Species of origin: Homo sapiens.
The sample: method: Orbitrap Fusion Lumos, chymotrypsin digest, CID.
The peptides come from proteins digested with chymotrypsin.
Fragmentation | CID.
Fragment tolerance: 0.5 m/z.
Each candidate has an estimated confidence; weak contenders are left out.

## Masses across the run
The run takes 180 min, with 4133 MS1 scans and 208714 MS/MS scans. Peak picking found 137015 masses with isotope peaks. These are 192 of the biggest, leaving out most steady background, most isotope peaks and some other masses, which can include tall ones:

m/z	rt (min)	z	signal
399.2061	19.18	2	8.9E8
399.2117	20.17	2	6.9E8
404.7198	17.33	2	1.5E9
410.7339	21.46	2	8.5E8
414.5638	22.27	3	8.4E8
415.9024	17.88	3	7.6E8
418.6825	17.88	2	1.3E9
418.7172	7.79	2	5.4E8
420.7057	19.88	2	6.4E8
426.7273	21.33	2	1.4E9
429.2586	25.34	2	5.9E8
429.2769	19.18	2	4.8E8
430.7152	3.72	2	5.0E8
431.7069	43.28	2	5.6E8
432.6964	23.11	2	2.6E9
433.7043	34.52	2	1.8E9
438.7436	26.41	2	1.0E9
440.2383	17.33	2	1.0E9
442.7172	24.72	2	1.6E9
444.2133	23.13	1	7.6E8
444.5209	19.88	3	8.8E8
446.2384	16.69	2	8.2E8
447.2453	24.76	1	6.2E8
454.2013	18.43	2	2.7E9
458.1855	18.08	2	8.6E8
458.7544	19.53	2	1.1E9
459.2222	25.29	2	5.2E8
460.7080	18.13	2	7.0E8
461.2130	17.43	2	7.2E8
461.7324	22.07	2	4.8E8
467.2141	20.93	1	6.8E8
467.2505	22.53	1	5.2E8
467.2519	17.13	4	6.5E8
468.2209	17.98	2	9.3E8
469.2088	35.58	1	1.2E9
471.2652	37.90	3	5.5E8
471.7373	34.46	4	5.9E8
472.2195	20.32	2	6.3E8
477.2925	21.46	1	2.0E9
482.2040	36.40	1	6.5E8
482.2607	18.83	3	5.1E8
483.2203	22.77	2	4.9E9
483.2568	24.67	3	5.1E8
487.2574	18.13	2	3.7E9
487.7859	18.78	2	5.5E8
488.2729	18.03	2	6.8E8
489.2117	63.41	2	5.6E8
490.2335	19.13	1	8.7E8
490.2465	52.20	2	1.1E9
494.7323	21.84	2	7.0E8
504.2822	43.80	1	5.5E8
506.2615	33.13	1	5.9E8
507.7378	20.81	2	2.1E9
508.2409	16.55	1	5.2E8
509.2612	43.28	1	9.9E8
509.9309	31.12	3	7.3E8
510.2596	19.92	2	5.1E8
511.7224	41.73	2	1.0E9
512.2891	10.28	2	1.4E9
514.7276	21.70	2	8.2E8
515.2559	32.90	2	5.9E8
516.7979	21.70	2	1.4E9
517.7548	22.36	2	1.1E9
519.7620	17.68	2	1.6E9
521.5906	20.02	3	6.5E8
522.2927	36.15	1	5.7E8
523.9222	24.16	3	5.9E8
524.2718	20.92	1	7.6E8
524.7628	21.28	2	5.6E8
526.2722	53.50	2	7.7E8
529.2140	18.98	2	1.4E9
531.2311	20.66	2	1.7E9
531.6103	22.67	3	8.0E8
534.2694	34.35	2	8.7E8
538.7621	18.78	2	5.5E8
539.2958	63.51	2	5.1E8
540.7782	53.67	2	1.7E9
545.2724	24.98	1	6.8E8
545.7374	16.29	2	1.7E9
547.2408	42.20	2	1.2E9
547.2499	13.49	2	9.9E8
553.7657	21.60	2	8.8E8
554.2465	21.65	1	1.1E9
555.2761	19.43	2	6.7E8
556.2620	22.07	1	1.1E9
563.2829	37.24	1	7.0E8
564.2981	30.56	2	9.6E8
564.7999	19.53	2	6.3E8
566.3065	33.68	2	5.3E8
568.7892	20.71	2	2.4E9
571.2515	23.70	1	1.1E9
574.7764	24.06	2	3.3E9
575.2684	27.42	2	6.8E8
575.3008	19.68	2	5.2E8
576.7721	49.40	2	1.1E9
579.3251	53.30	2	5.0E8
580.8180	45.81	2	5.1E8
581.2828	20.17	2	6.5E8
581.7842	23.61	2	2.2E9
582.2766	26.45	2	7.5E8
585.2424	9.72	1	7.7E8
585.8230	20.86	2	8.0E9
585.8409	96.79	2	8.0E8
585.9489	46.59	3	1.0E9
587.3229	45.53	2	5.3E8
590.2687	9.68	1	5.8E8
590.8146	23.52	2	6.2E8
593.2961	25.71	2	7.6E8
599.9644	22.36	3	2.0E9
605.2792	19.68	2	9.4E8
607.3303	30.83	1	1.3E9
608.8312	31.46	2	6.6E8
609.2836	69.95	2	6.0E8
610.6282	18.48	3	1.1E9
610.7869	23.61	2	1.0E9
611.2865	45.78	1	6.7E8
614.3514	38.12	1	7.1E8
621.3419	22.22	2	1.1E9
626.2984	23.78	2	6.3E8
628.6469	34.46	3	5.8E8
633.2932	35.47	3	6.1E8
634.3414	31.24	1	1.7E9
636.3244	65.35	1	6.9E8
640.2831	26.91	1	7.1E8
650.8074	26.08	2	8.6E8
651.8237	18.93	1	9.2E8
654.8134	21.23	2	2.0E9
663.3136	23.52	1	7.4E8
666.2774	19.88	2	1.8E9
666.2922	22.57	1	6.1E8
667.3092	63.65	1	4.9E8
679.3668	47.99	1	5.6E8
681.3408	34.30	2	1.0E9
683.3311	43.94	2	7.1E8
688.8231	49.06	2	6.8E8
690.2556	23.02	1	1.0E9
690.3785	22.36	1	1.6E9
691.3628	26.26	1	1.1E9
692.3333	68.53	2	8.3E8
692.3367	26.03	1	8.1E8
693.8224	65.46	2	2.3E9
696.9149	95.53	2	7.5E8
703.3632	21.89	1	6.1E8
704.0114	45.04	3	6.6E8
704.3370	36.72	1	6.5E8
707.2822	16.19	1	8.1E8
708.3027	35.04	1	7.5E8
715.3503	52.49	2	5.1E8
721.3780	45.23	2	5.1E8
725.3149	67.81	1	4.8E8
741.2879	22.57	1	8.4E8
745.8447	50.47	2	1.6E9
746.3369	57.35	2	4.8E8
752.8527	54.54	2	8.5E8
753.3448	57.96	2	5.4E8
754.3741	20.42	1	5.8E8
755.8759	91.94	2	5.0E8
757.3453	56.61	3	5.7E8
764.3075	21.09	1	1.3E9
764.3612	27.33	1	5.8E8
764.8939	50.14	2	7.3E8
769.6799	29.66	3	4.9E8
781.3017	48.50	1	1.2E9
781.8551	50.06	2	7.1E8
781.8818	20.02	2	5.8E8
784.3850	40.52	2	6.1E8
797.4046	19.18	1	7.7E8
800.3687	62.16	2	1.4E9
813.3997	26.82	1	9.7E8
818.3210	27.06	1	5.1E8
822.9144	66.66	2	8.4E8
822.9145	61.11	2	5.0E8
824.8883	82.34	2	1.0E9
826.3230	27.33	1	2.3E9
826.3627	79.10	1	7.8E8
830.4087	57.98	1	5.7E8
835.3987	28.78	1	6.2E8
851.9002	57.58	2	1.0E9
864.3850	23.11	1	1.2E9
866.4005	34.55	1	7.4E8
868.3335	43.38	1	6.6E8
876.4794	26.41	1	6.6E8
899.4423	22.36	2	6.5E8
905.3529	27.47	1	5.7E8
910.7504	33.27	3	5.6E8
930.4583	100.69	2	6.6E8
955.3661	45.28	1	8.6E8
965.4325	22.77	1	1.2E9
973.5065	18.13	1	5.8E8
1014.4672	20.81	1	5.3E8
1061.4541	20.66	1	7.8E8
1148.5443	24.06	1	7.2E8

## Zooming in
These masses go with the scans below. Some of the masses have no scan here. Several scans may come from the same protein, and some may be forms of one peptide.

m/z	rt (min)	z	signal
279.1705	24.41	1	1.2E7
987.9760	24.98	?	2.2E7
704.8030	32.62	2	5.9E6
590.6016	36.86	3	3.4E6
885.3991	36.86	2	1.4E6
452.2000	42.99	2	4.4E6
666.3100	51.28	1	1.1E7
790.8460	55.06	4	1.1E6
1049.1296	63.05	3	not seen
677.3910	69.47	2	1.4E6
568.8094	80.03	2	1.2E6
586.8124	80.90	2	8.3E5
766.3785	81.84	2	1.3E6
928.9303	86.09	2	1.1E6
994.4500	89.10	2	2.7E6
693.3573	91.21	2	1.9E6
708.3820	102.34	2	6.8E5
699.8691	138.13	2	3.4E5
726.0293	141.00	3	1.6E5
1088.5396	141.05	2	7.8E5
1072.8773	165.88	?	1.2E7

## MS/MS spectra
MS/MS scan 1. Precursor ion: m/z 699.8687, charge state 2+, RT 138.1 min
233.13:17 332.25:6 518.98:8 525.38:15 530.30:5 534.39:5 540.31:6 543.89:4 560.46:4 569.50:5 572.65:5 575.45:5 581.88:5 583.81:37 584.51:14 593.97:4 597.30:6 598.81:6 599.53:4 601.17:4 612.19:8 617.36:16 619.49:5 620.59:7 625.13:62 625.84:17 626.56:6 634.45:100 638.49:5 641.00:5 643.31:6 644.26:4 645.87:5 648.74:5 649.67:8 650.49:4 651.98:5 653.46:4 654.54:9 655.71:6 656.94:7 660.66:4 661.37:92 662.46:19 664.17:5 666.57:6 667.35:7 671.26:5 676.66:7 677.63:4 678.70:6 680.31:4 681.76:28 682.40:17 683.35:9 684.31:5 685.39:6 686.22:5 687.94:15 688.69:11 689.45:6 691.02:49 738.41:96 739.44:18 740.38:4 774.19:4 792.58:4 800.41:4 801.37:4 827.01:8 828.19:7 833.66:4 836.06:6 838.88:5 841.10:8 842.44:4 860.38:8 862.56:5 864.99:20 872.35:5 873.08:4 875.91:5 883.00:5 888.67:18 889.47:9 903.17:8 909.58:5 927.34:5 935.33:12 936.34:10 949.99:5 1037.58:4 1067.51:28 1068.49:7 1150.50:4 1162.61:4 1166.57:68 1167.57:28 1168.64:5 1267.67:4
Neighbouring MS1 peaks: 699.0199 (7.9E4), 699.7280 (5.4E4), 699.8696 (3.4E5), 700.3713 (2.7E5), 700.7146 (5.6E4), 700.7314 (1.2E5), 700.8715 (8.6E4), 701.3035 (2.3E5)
Identified fragments:
  233.13 y2
  332.25 y3
  583.81 b10++
  597.30 a5
  625.13 b5
  634.45 b11++
  643.31 y6-H2O
  661.37 y6
  662.46 y6 isotope
  691.02 precursor-H2O++
  738.41 b6
  739.44 b6 isotope
  889.47 y8
  1067.51 b9
  1068.49 b9 isotope
  1166.57 b10
  1167.57 b10 isotope
  1267.67 b11
Possible peptides: {"[Gln->pyro-Glu]-QRIEDLPTMVTL": "99%"}

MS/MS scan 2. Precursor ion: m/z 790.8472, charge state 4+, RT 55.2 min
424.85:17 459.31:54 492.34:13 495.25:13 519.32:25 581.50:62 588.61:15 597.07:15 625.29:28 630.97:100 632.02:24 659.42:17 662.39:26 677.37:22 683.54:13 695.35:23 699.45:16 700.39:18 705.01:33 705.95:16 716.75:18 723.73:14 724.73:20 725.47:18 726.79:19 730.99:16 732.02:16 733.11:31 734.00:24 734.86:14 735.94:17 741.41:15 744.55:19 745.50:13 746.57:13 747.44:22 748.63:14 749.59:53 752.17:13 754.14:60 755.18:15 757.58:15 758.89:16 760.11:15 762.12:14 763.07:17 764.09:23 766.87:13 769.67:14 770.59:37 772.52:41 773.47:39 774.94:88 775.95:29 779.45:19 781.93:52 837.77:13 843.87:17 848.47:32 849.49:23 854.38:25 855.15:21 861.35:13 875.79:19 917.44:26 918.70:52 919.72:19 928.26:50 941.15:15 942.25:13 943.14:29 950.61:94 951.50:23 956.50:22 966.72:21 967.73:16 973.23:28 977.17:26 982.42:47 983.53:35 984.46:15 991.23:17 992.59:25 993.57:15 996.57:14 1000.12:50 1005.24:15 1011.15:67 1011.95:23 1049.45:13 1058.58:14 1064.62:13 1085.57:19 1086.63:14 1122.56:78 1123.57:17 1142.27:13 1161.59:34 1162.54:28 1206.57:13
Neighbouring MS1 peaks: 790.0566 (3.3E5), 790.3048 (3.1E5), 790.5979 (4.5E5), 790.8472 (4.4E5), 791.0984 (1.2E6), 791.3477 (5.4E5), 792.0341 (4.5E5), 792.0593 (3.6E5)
Identified fragments:
  581.50 y10++
  630.97 y11++
  716.75 y13++
  848.47 y7
  854.38 y15++
  918.70 y16++
  950.61 b16++
  992.59 y17++
  1000.12 b17++
  1011.15 y26+++
  1064.62 y9
  1122.56 y19++
  1161.59 y10
  1162.54 y10 isotope
Possible peptides: {"KDSAQRDDM[Oxidation]IFEDC[Carbamidomethyl]GDVPSEPKERGDF picked at isotope +1": "99%"}

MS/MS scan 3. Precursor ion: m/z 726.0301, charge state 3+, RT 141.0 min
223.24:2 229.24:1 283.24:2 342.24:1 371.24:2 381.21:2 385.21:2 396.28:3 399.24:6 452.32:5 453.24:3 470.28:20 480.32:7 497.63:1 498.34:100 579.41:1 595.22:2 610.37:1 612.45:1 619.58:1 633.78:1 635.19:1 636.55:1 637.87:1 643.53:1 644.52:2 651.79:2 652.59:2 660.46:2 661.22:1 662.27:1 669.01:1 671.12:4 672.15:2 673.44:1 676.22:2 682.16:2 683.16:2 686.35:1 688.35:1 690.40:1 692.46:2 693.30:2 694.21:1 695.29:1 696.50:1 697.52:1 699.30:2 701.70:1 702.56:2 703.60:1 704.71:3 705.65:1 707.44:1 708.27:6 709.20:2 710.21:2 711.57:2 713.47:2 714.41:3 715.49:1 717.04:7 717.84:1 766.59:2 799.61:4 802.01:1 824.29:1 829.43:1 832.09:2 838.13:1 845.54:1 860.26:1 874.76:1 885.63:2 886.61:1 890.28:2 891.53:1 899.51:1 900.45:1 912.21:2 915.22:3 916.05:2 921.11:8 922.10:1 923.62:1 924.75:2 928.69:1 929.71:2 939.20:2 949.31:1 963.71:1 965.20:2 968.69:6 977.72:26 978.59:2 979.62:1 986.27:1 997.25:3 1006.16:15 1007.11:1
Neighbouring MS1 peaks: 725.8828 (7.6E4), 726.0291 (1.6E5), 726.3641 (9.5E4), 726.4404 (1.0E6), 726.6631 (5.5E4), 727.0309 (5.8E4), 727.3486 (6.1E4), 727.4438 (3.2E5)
Identified fragments:
  702.56 y14++
  799.61 b15++
  832.09 y16++
  885.63 b17++
  921.11 b18++
  977.72 b19++
  1006.16 b20++
Possible peptides: {"SLVDVMQREGGPSQIGDALGF": "98%"}

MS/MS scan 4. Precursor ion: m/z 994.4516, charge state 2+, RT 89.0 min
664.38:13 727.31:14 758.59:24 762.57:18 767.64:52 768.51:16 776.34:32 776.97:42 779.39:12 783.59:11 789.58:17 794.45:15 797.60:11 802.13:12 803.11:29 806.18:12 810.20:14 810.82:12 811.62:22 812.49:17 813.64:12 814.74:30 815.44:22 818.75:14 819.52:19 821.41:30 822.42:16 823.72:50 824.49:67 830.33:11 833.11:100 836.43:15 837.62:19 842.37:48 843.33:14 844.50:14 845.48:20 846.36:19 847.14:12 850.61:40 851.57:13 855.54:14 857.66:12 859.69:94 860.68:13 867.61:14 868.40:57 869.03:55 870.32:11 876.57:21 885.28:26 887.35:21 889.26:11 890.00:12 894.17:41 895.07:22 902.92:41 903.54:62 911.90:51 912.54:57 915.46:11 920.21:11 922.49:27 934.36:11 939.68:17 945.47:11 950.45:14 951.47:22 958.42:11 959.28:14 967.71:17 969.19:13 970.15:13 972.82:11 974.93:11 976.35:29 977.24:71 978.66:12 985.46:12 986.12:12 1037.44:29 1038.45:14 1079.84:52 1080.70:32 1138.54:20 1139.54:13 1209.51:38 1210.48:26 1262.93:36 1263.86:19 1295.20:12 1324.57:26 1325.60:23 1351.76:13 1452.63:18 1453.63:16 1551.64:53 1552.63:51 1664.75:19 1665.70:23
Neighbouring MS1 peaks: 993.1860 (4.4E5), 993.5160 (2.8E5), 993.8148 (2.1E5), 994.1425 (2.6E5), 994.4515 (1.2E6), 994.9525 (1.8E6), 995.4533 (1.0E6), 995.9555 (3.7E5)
Identified fragments:
  664.38 y6
  776.34 b14++
  779.39 y7
  821.41 b7
  822.42 b7 isotope
  833.11 b15++
  850.61 y8
  851.57 y8 isotope
  868.40 b16++
  911.90 b17++
  922.49 b8
  951.47 y9
  985.46 precursor-H2O++
  1037.44 b9
  1038.45 b9 isotope
  1138.54 b10
  1139.54 b10 isotope
  1209.51 b11
  1210.48 b11 isotope
  1324.57 b12
  1325.60 b12 isotope
  1452.63 b13
  1453.63 b13 isotope
  1551.64 b14
  1552.63 b14 isotope
  1664.75 b15
  1665.70 b15 isotope
Possible peptides: {"MSRETTDTDTADQVIASF": "99%"}

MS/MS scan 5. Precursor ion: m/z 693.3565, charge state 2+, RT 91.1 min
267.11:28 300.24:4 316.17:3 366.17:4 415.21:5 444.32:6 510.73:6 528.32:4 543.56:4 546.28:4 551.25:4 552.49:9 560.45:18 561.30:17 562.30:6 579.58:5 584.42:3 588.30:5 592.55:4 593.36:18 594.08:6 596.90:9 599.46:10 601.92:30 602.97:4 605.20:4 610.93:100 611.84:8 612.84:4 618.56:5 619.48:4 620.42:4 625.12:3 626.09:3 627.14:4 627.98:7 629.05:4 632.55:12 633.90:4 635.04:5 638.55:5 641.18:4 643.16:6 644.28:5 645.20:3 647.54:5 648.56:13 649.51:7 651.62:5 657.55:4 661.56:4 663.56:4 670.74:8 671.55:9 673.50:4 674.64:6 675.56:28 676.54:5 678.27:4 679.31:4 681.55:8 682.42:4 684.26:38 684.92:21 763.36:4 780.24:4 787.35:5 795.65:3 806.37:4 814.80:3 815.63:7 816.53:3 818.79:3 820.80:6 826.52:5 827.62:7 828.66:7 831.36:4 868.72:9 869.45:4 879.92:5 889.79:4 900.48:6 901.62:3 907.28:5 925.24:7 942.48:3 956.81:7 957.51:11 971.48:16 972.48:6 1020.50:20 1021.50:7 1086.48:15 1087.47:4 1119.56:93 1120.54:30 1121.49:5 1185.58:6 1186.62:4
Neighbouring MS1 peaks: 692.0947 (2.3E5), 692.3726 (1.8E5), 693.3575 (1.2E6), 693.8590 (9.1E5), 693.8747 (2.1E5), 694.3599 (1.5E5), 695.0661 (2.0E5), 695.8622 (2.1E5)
Identified fragments:
  267.11 y2
  300.24 b3
  366.17 y3
  415.21 b4
  560.45 b11++
  593.36 y11++
  610.93 b12++
  684.26 precursor-H2O++
  763.36 b7
  971.48 y9
  972.48 y9 isotope
  1020.50 b10
  1021.50 b10 isotope
  1086.48 y10
  1087.47 y10 isotope
  1119.56 b11
  1120.54 b11 isotope
  1185.58 y11
  1186.62 y11 isotope
Possible peptides: {"SLVDPNHSGLVTF": "99%"}

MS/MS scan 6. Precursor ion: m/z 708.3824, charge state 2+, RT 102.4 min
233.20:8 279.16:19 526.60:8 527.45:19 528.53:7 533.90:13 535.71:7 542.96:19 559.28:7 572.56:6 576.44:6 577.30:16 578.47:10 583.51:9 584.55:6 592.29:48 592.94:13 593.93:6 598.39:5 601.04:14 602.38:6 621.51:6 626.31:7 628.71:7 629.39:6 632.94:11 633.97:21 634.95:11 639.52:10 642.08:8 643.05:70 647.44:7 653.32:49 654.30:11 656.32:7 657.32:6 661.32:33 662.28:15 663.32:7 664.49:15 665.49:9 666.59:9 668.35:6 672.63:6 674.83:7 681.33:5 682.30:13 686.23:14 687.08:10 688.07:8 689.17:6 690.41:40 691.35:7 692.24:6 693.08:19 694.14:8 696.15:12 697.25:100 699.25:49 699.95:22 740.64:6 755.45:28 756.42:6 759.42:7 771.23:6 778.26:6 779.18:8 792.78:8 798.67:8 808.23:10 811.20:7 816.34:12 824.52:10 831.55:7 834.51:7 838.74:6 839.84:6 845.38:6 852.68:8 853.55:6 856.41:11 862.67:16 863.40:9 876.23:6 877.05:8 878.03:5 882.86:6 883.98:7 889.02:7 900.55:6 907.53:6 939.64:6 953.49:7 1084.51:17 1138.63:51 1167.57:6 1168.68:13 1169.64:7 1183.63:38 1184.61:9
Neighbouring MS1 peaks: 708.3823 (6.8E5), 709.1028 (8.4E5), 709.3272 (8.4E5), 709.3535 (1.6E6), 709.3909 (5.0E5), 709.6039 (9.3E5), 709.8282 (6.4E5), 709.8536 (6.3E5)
Compared with scan 1, this peptide measures about 17.03 Da heavier. The peaks in common include that scan's y2 and y6. Moved by the same mass, divided by the ion's charge: that scan's b6 to 755.45, b9 to 1084.51, b10 to 1183.63, b10++ to 592.29, b11++ to 643.05.
Identified fragments:
  233.20 y2
  527.45 b4
  528.53 b4 isotope
  542.96 b9++
  592.29 b10++
  643.05 b11++
  661.32 y6
  662.28 y6 isotope
  699.25 precursor-H2O++
  755.45 b6
  824.52 a7
  834.51 b7-H2O
  953.49 b8
  1084.51 b9
  1183.63 b10
  1184.61 b10 isotope
Possible peptides: {"QRIEDLPTMVTL": "99%"}

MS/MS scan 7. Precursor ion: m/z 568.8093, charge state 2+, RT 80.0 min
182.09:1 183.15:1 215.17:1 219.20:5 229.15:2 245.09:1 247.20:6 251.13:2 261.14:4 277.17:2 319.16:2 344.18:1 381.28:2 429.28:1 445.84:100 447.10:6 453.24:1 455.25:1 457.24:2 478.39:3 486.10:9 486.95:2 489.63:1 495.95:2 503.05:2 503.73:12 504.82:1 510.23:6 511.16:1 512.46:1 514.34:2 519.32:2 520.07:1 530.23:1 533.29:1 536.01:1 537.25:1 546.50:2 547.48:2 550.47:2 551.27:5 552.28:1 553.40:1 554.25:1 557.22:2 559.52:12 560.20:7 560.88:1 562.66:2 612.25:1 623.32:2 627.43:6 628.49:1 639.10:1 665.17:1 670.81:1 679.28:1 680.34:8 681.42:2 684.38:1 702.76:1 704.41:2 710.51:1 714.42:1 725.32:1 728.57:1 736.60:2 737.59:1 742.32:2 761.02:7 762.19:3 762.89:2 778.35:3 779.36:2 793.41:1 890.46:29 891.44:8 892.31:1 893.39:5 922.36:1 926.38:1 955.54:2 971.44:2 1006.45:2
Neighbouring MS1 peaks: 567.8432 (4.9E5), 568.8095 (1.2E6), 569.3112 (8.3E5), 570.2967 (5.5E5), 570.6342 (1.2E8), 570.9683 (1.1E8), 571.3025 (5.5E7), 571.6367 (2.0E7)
Identified fragments:
  219.20 a2
  229.15 b2-H2O
  247.20 b2
  445.84 y8++
  510.23 y4
  511.16 y4 isotope
  519.32 y9++
  559.52 precursor-H2O++
  623.32 y5
  627.43 b6
  628.49 b6 isotope
  680.34 y6
  681.42 y6 isotope
  890.46 y8
  891.44 y8 isotope
  955.54 b9
Possible peptides: {"VFPIGIGDRY": "99%"}

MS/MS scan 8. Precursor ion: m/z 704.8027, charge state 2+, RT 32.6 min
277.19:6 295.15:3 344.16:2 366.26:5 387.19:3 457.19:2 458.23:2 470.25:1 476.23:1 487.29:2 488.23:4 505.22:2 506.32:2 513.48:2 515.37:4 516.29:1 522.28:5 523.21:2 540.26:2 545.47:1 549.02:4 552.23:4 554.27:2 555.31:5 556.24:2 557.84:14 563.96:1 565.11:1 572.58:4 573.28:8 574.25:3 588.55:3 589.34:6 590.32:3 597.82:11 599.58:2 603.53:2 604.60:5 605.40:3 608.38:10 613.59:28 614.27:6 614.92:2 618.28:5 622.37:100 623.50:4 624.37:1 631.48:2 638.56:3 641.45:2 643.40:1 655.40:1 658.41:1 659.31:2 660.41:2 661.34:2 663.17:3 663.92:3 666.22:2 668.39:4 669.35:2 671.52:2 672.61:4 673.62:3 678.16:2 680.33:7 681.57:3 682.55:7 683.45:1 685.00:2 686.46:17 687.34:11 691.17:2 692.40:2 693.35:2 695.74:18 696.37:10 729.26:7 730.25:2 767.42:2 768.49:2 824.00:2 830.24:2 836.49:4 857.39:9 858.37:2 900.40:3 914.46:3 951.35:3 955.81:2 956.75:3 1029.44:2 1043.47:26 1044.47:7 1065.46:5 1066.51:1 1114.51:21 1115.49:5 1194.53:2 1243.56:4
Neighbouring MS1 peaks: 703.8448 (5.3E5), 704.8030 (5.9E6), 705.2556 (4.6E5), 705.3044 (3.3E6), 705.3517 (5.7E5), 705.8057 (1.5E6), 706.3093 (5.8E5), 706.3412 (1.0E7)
Identified fragments:
  277.19 y2-H2O
  295.15 y2
  366.26 y3
  552.23 y5
  555.31 b5-H2O
  557.84 b10++
  573.28 b5
  574.25 b5 isotope
  597.82 y10++
  622.37 b11++
  680.33 y6
  695.74 precursor-H2O++
  729.26 b6
  730.25 b6 isotope
  836.49 y7
  857.39 b7
  858.37 b7 isotope
  914.46 b8
  951.35 y8
  1043.47 b9
  1044.47 b9 isotope
  1065.46 y9
  1066.51 y9 isotope
  1114.51 b10
  1115.49 b10 isotope
  1194.53 y10
  1243.56 b11
Possible peptides: {"DVENDRQGEAEF": "99%"}

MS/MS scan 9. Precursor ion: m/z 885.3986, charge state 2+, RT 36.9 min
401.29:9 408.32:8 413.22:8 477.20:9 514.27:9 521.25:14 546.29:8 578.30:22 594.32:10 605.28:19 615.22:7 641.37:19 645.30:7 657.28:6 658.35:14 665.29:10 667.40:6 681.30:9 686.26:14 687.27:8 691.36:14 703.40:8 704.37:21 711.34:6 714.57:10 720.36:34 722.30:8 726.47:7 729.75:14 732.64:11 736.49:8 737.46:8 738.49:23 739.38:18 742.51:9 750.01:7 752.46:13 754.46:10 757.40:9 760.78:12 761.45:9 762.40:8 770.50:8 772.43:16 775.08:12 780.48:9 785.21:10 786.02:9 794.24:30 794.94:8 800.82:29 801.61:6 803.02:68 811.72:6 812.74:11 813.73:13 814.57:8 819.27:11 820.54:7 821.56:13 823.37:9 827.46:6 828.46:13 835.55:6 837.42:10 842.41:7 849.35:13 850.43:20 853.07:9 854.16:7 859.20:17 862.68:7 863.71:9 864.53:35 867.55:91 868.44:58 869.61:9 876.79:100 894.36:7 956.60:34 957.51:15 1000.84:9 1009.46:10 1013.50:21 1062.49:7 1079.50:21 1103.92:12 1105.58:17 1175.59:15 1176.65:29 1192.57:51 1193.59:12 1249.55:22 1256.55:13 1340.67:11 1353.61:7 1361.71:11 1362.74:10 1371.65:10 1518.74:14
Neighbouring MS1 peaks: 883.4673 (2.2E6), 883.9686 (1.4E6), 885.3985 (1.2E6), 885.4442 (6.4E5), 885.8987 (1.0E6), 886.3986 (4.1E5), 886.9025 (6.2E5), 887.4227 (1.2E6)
Identified fragments:
  514.27 b4
  521.25 y4
  578.30 y5
  691.36 y6
  757.40 b6
  762.40 y7
  803.02 b15++
  828.46 y15++
  876.79 precursor-H2O++
  894.36 b7
  1013.50 y10
  1062.49 b10-NH3
  1079.50 b10
  1175.59 b11-NH3
  1192.57 b11
  1193.59 b11 isotope
  1249.55 b12
  1256.55 y12
  1353.61 y13-H2O
  1371.65 y13
  1518.74 y14
Possible peptides: {"NHFDKDHGGALGPEEF": "99%"}

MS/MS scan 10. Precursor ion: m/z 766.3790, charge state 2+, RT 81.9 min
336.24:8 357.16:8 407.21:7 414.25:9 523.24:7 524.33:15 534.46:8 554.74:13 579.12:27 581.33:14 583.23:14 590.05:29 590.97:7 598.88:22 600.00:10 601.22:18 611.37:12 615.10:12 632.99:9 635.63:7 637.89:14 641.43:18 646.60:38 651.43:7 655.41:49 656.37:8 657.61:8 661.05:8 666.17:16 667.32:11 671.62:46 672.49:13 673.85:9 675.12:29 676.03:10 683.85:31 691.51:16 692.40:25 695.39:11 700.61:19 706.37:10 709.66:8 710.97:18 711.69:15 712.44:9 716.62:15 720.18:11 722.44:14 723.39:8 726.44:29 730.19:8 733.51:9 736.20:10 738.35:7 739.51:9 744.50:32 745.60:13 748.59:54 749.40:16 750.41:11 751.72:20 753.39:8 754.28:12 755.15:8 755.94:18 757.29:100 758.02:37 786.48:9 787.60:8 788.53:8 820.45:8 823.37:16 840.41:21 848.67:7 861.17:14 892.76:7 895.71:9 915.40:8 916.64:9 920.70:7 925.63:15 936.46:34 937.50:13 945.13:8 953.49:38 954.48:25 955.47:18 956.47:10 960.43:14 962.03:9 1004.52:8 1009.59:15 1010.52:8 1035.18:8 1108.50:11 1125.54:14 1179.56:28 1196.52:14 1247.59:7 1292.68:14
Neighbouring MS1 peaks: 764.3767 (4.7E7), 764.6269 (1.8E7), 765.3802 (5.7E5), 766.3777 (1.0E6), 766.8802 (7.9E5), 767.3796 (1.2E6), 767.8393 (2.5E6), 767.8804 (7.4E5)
Identified fragments:
  336.24 y3
  407.21 y4
  414.25 b3
  579.12 y6
  655.41 b13++
  683.85 b14++
  692.40 y7
  695.39 b7-NH3
  712.44 b7
  757.29 precursor-H2O++
  820.45 y8
  823.37 b8-NH3
  840.41 b8
  936.46 b9-NH3
  937.50 b9-NH3 isotope
  953.49 b9
  954.48 b9 isotope
  1004.52 y10
  1108.50 b11-NH3
  1125.54 b11
  1179.56 b12-NH3
  1196.52 b12
  1247.59 y13
  1292.68 b13-NH3
Possible peptides: {"QREGGPSQIGDALGF": "99%"}

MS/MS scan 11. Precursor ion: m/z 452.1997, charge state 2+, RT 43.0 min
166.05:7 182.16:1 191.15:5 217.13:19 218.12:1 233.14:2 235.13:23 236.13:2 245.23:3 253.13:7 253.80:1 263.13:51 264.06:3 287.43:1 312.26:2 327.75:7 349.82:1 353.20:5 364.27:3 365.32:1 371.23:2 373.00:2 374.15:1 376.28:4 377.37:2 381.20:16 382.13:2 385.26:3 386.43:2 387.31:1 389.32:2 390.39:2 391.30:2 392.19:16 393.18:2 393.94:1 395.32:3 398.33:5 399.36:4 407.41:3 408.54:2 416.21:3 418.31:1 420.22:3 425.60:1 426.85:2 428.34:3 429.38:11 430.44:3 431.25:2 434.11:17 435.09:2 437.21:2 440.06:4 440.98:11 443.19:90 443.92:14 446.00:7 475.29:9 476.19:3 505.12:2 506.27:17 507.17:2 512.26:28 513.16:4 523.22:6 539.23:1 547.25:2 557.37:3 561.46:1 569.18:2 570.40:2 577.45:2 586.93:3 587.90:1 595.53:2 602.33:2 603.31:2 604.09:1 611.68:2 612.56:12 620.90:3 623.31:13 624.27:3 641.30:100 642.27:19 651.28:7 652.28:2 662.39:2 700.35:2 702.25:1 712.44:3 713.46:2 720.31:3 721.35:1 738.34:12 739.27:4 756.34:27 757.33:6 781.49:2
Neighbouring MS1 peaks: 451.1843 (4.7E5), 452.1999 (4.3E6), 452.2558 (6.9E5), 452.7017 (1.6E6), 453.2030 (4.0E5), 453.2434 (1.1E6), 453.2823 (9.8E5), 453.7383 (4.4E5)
Identified fragments:
  166.05 y1
  235.13 a2 or y2-H2O
  253.13 y2
  263.13 b2
  381.20 y3
  382.13 y3 isotope
  392.19 b3
  393.18 b3 isotope
  443.19 precursor-H2O++
  512.26 y4
  513.16 y4 isotope
  523.22 b4
  623.31 y5-H2O or a5
  641.30 y5
  642.27 y5 isotope
  651.28 b5
  652.28 b5 isotope
  720.31 b6-H2O
  738.34 b6
  756.34 y6
  757.33 y6 isotope
Possible peptides: {"FDEMKSF": "95%"}

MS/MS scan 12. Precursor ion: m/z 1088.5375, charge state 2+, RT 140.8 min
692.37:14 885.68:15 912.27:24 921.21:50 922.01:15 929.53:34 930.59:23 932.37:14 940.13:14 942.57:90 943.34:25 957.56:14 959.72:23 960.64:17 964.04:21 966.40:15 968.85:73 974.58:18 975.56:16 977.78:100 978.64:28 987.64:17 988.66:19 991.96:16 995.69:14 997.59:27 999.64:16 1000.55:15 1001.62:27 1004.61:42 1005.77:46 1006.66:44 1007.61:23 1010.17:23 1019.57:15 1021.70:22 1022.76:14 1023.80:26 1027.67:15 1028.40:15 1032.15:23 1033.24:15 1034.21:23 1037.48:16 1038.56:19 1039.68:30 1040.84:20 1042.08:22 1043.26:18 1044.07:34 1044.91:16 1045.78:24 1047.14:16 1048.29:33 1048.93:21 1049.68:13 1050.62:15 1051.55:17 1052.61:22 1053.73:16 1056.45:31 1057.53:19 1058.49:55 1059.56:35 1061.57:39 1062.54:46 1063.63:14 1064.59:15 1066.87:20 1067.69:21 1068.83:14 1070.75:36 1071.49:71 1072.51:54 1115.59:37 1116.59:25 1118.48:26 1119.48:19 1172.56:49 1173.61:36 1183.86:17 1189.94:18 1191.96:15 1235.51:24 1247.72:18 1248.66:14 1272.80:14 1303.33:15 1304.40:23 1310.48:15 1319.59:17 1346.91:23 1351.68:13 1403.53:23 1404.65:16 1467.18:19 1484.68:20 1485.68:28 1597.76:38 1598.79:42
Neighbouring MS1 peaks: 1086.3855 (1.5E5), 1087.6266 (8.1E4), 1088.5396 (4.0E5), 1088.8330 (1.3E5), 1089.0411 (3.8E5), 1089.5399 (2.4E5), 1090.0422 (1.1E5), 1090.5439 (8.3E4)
Against scan 10, the neutral mass is about 644.32 Da heavier. Shared peaks include scan 10's y7, y10 and y13. Moved by the same mass: that scan's b3 to 1058.49 (b9 here), b8 to 1484.68 (b14 here), b9 to 1597.76 (b15 here).
Identified fragments:
  692.37 y7
  921.21 b18++
  929.53 b8
  930.59 b8 isotope
  988.66 y19++
  1004.61 y10
  1058.49 b9
  1059.56 b9 isotope
  1061.57 y11
  1115.59 b10
  1116.59 b10 isotope
  1172.56 b11
  1173.61 b11 isotope
  1247.72 y13
  1248.66 y13 isotope
  1484.68 b14
  1597.76 b15
  1598.79 b15 isotope
Possible peptides: {"SLVDVMQREGGPSQIGDALGF": "99%"}

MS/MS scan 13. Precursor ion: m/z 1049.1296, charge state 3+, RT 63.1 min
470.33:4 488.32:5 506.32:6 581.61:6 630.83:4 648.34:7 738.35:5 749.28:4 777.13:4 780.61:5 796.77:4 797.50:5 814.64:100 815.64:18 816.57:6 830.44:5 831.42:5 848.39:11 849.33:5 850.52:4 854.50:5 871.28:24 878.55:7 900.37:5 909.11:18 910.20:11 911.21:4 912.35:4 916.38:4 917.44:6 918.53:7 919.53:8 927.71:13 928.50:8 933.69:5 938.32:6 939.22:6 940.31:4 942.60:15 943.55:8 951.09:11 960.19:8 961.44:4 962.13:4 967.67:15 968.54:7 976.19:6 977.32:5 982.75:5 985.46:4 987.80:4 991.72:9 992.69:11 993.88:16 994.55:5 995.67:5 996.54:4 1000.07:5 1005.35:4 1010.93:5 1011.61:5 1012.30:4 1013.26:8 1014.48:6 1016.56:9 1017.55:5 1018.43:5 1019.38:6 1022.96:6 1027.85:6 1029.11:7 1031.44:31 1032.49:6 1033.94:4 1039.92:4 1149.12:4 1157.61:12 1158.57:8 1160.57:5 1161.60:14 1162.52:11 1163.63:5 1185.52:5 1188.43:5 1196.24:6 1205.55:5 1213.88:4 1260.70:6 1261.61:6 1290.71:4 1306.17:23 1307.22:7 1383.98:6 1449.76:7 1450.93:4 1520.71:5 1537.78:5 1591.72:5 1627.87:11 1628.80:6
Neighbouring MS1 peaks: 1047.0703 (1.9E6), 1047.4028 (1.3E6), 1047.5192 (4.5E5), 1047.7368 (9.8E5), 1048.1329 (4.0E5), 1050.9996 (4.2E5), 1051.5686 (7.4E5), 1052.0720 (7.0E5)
Identified fragments:
  830.44 y7-H2O
  848.39 y7
  849.33 y7 isotope
  854.50 y15++
  916.38 b8
  942.60 b16++
  967.67 y25+++
  991.72 b17++
  992.69 y17++
  993.88 b26+++
  1031.44 b18-H2O++
  1160.57 b10
  1161.60 y10
  1162.52 y10 isotope
  1260.70 y11
  1261.61 y11 isotope
Possible peptides: {"KDSAQRDDMIFEDC[Carbamidomethyl]GDVPSEPKERGDF picked at isotope +2": "90%"}

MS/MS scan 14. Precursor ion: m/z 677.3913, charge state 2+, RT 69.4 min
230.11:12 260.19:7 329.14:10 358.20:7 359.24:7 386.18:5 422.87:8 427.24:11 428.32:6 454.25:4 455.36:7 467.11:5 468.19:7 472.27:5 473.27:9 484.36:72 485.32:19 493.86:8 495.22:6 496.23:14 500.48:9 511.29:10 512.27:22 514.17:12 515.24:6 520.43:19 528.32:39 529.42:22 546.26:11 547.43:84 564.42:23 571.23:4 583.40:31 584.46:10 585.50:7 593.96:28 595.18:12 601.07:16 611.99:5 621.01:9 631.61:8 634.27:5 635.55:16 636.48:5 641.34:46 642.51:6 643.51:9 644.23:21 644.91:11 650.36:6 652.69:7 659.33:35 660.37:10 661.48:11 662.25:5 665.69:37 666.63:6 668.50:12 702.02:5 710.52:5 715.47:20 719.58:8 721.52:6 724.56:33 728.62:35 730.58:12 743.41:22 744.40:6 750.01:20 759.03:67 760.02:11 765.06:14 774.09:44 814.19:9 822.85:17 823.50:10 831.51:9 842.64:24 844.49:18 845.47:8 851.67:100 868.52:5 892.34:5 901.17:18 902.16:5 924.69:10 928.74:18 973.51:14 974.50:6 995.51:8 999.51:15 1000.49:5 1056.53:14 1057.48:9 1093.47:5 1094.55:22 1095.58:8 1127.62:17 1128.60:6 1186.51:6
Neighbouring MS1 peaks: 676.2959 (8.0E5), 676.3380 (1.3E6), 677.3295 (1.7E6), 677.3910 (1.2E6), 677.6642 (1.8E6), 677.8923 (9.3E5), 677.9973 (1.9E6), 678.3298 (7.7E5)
Identified fragments:
  260.19 y2
  495.22 a6
  500.48 y10++
  564.42 y12++
  621.01 y13++
  641.34 y6-H2O
  642.51 y6-H2O isotope
  659.33 y6
  660.37 y6 isotope
  668.50 precursor-H2O++
  774.09 y7
  831.51 y8
  995.51 b11
  999.51 y10
  1000.49 y10 isotope
  1056.53 y11
  1057.48 y11 isotope
  1094.55 b12
  1095.58 b12 isotope
  1127.62 y12
  1128.60 y12 isotope
Possible peptides: {"ILAGPAGDSNVVKL": "99%"}

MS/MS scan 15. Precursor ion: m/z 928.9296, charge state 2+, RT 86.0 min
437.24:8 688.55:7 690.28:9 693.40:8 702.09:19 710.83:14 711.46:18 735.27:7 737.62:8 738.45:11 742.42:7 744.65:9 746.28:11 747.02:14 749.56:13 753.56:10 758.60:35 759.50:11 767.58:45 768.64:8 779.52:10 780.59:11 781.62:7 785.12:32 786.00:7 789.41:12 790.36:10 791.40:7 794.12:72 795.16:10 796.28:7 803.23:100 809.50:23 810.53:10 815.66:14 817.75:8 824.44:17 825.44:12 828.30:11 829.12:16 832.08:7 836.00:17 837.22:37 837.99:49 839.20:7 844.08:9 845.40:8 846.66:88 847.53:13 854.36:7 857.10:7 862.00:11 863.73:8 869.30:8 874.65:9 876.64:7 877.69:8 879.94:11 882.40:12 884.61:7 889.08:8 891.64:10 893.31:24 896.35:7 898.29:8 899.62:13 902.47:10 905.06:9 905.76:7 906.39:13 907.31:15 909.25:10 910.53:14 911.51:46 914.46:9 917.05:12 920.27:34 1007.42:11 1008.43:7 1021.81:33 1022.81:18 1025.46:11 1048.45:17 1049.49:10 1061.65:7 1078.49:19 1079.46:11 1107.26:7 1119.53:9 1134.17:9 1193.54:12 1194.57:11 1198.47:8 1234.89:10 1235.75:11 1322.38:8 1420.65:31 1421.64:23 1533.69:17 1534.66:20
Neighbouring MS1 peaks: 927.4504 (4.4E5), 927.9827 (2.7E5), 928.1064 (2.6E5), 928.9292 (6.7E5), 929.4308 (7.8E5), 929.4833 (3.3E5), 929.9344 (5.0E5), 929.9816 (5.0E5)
Relative to scan 4, the neutral mass is about 131.04 Da lighter. Recurring here: that scan's y7. Shifted by that mass: scan 4's b7 to 690.28 (b6 here), b9 to 906.39 (b8 here), b10 to 1007.42 (b9 here), b11 to 1078.49 (b10 here), b12 to 1193.54 (b11 here).
Identified fragments:
  437.24 y4
  690.28 b6
  767.58 b14++
  779.52 y7
  803.23 b15++
  846.66 b16++
  906.39 b8
  920.27 precursor-H2O++
  1007.42 b9
  1008.43 b9 isotope
  1061.65 b10-NH3
  1078.49 b10
  1079.46 b10 isotope
  1193.54 b11
  1194.57 b11 isotope
  1420.65 b13
  1421.64 b13 isotope
  1533.69 b14
  1534.66 b14 isotope
Possible peptides: {"SRETTDTDTADQVIASF": "99%"}

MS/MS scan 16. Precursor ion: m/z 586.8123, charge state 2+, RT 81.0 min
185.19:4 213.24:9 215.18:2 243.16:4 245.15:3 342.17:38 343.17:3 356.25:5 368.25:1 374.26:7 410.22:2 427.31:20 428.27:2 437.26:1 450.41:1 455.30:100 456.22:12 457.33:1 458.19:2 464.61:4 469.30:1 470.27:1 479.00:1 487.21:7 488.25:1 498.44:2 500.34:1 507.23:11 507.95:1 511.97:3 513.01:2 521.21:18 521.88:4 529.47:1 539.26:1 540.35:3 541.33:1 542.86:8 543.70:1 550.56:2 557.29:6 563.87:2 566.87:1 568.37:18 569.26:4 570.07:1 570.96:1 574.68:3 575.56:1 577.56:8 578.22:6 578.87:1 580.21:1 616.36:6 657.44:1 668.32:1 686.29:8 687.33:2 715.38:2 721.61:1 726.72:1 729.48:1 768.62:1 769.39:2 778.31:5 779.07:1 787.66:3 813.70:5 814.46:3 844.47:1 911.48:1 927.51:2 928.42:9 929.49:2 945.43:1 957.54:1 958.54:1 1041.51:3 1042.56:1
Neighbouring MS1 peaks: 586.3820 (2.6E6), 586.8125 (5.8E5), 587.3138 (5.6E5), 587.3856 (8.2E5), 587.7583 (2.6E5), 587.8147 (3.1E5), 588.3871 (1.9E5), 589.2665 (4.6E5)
Identified fragments:
  245.15 y2
  356.25 y3-NH3
  458.19 b4
  487.21 y4
  488.25 y4 isotope
  540.35 b5-NH3
  541.33 b5-NH3 isotope
  557.29 b5
  616.36 y5
  686.29 b6
  687.33 b6 isotope
  715.38 y6
  928.42 b8
  929.49 b8 isotope
  1041.51 b9
  1042.56 b9 isotope
Possible peptides: {"TINEVENQIL": "90%"}

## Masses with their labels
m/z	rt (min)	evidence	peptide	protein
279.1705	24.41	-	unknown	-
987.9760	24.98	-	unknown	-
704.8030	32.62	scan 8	DVENDRQGEAEF	ACTN4
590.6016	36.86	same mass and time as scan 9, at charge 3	NHFDKDHGGALGPEEF	ACTN4
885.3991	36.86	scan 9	NHFDKDHGGALGPEEF	ACTN4
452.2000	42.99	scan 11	FDEMKSF	VWF
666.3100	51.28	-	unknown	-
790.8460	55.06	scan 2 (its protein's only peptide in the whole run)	KDSAQRDDM[Oxidation]IFEDC[Carbamidomethyl]GDVPSEPKERGDF picked at isotope +1	ATP1B1 (rests on one peptide)
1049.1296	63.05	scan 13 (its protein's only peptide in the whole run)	KDSAQRDDMIFEDC[Carbamidomethyl]GDVPSEPKERGDF picked at isotope +2	ATP1B1 (rests on one peptide)
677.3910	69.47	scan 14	ILAGPAGDSNVVKL	VWF
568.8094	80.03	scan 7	VFPIGIGDRY	VWF
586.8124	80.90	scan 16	TINEVENQIL	ACTN4 (or a close relative)
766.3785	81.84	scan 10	QREGGPSQIGDALGF	VWF
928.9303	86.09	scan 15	SRETTDTDTADQVIASF	ACTN4
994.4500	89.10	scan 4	MSRETTDTDTADQVIASF	ACTN4
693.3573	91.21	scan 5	SLVDPNHSGLVTF	ACTN4
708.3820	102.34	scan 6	QRIEDLPTMVTL	VWF
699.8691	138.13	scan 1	[Gln->pyro-Glu]-QRIEDLPTMVTL	VWF
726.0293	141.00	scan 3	SLVDVMQREGGPSQIGDALGF	VWF
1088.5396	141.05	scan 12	SLVDVMQREGGPSQIGDALGF	VWF
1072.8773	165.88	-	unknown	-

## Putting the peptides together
- Scans 1, 3, 6, 7, 10, 11, 12 and 14: 6 peptides of von Willebrand factor (VWF, P04275). These scans cover residues 1707-1713, 1756-1776, 1822-1831 and 1838-1863 of its 2813 residues.
- Scans 4, 5, 8, 9, 15 and 16: 6 peptides of Alpha-actinin-4 (ACTN4, O43707). These scans cover residues 746-755, 775-790, 800-811, 816-828 and 835-852 of its 911 residues. 1 of the peptides could also come from a close relative.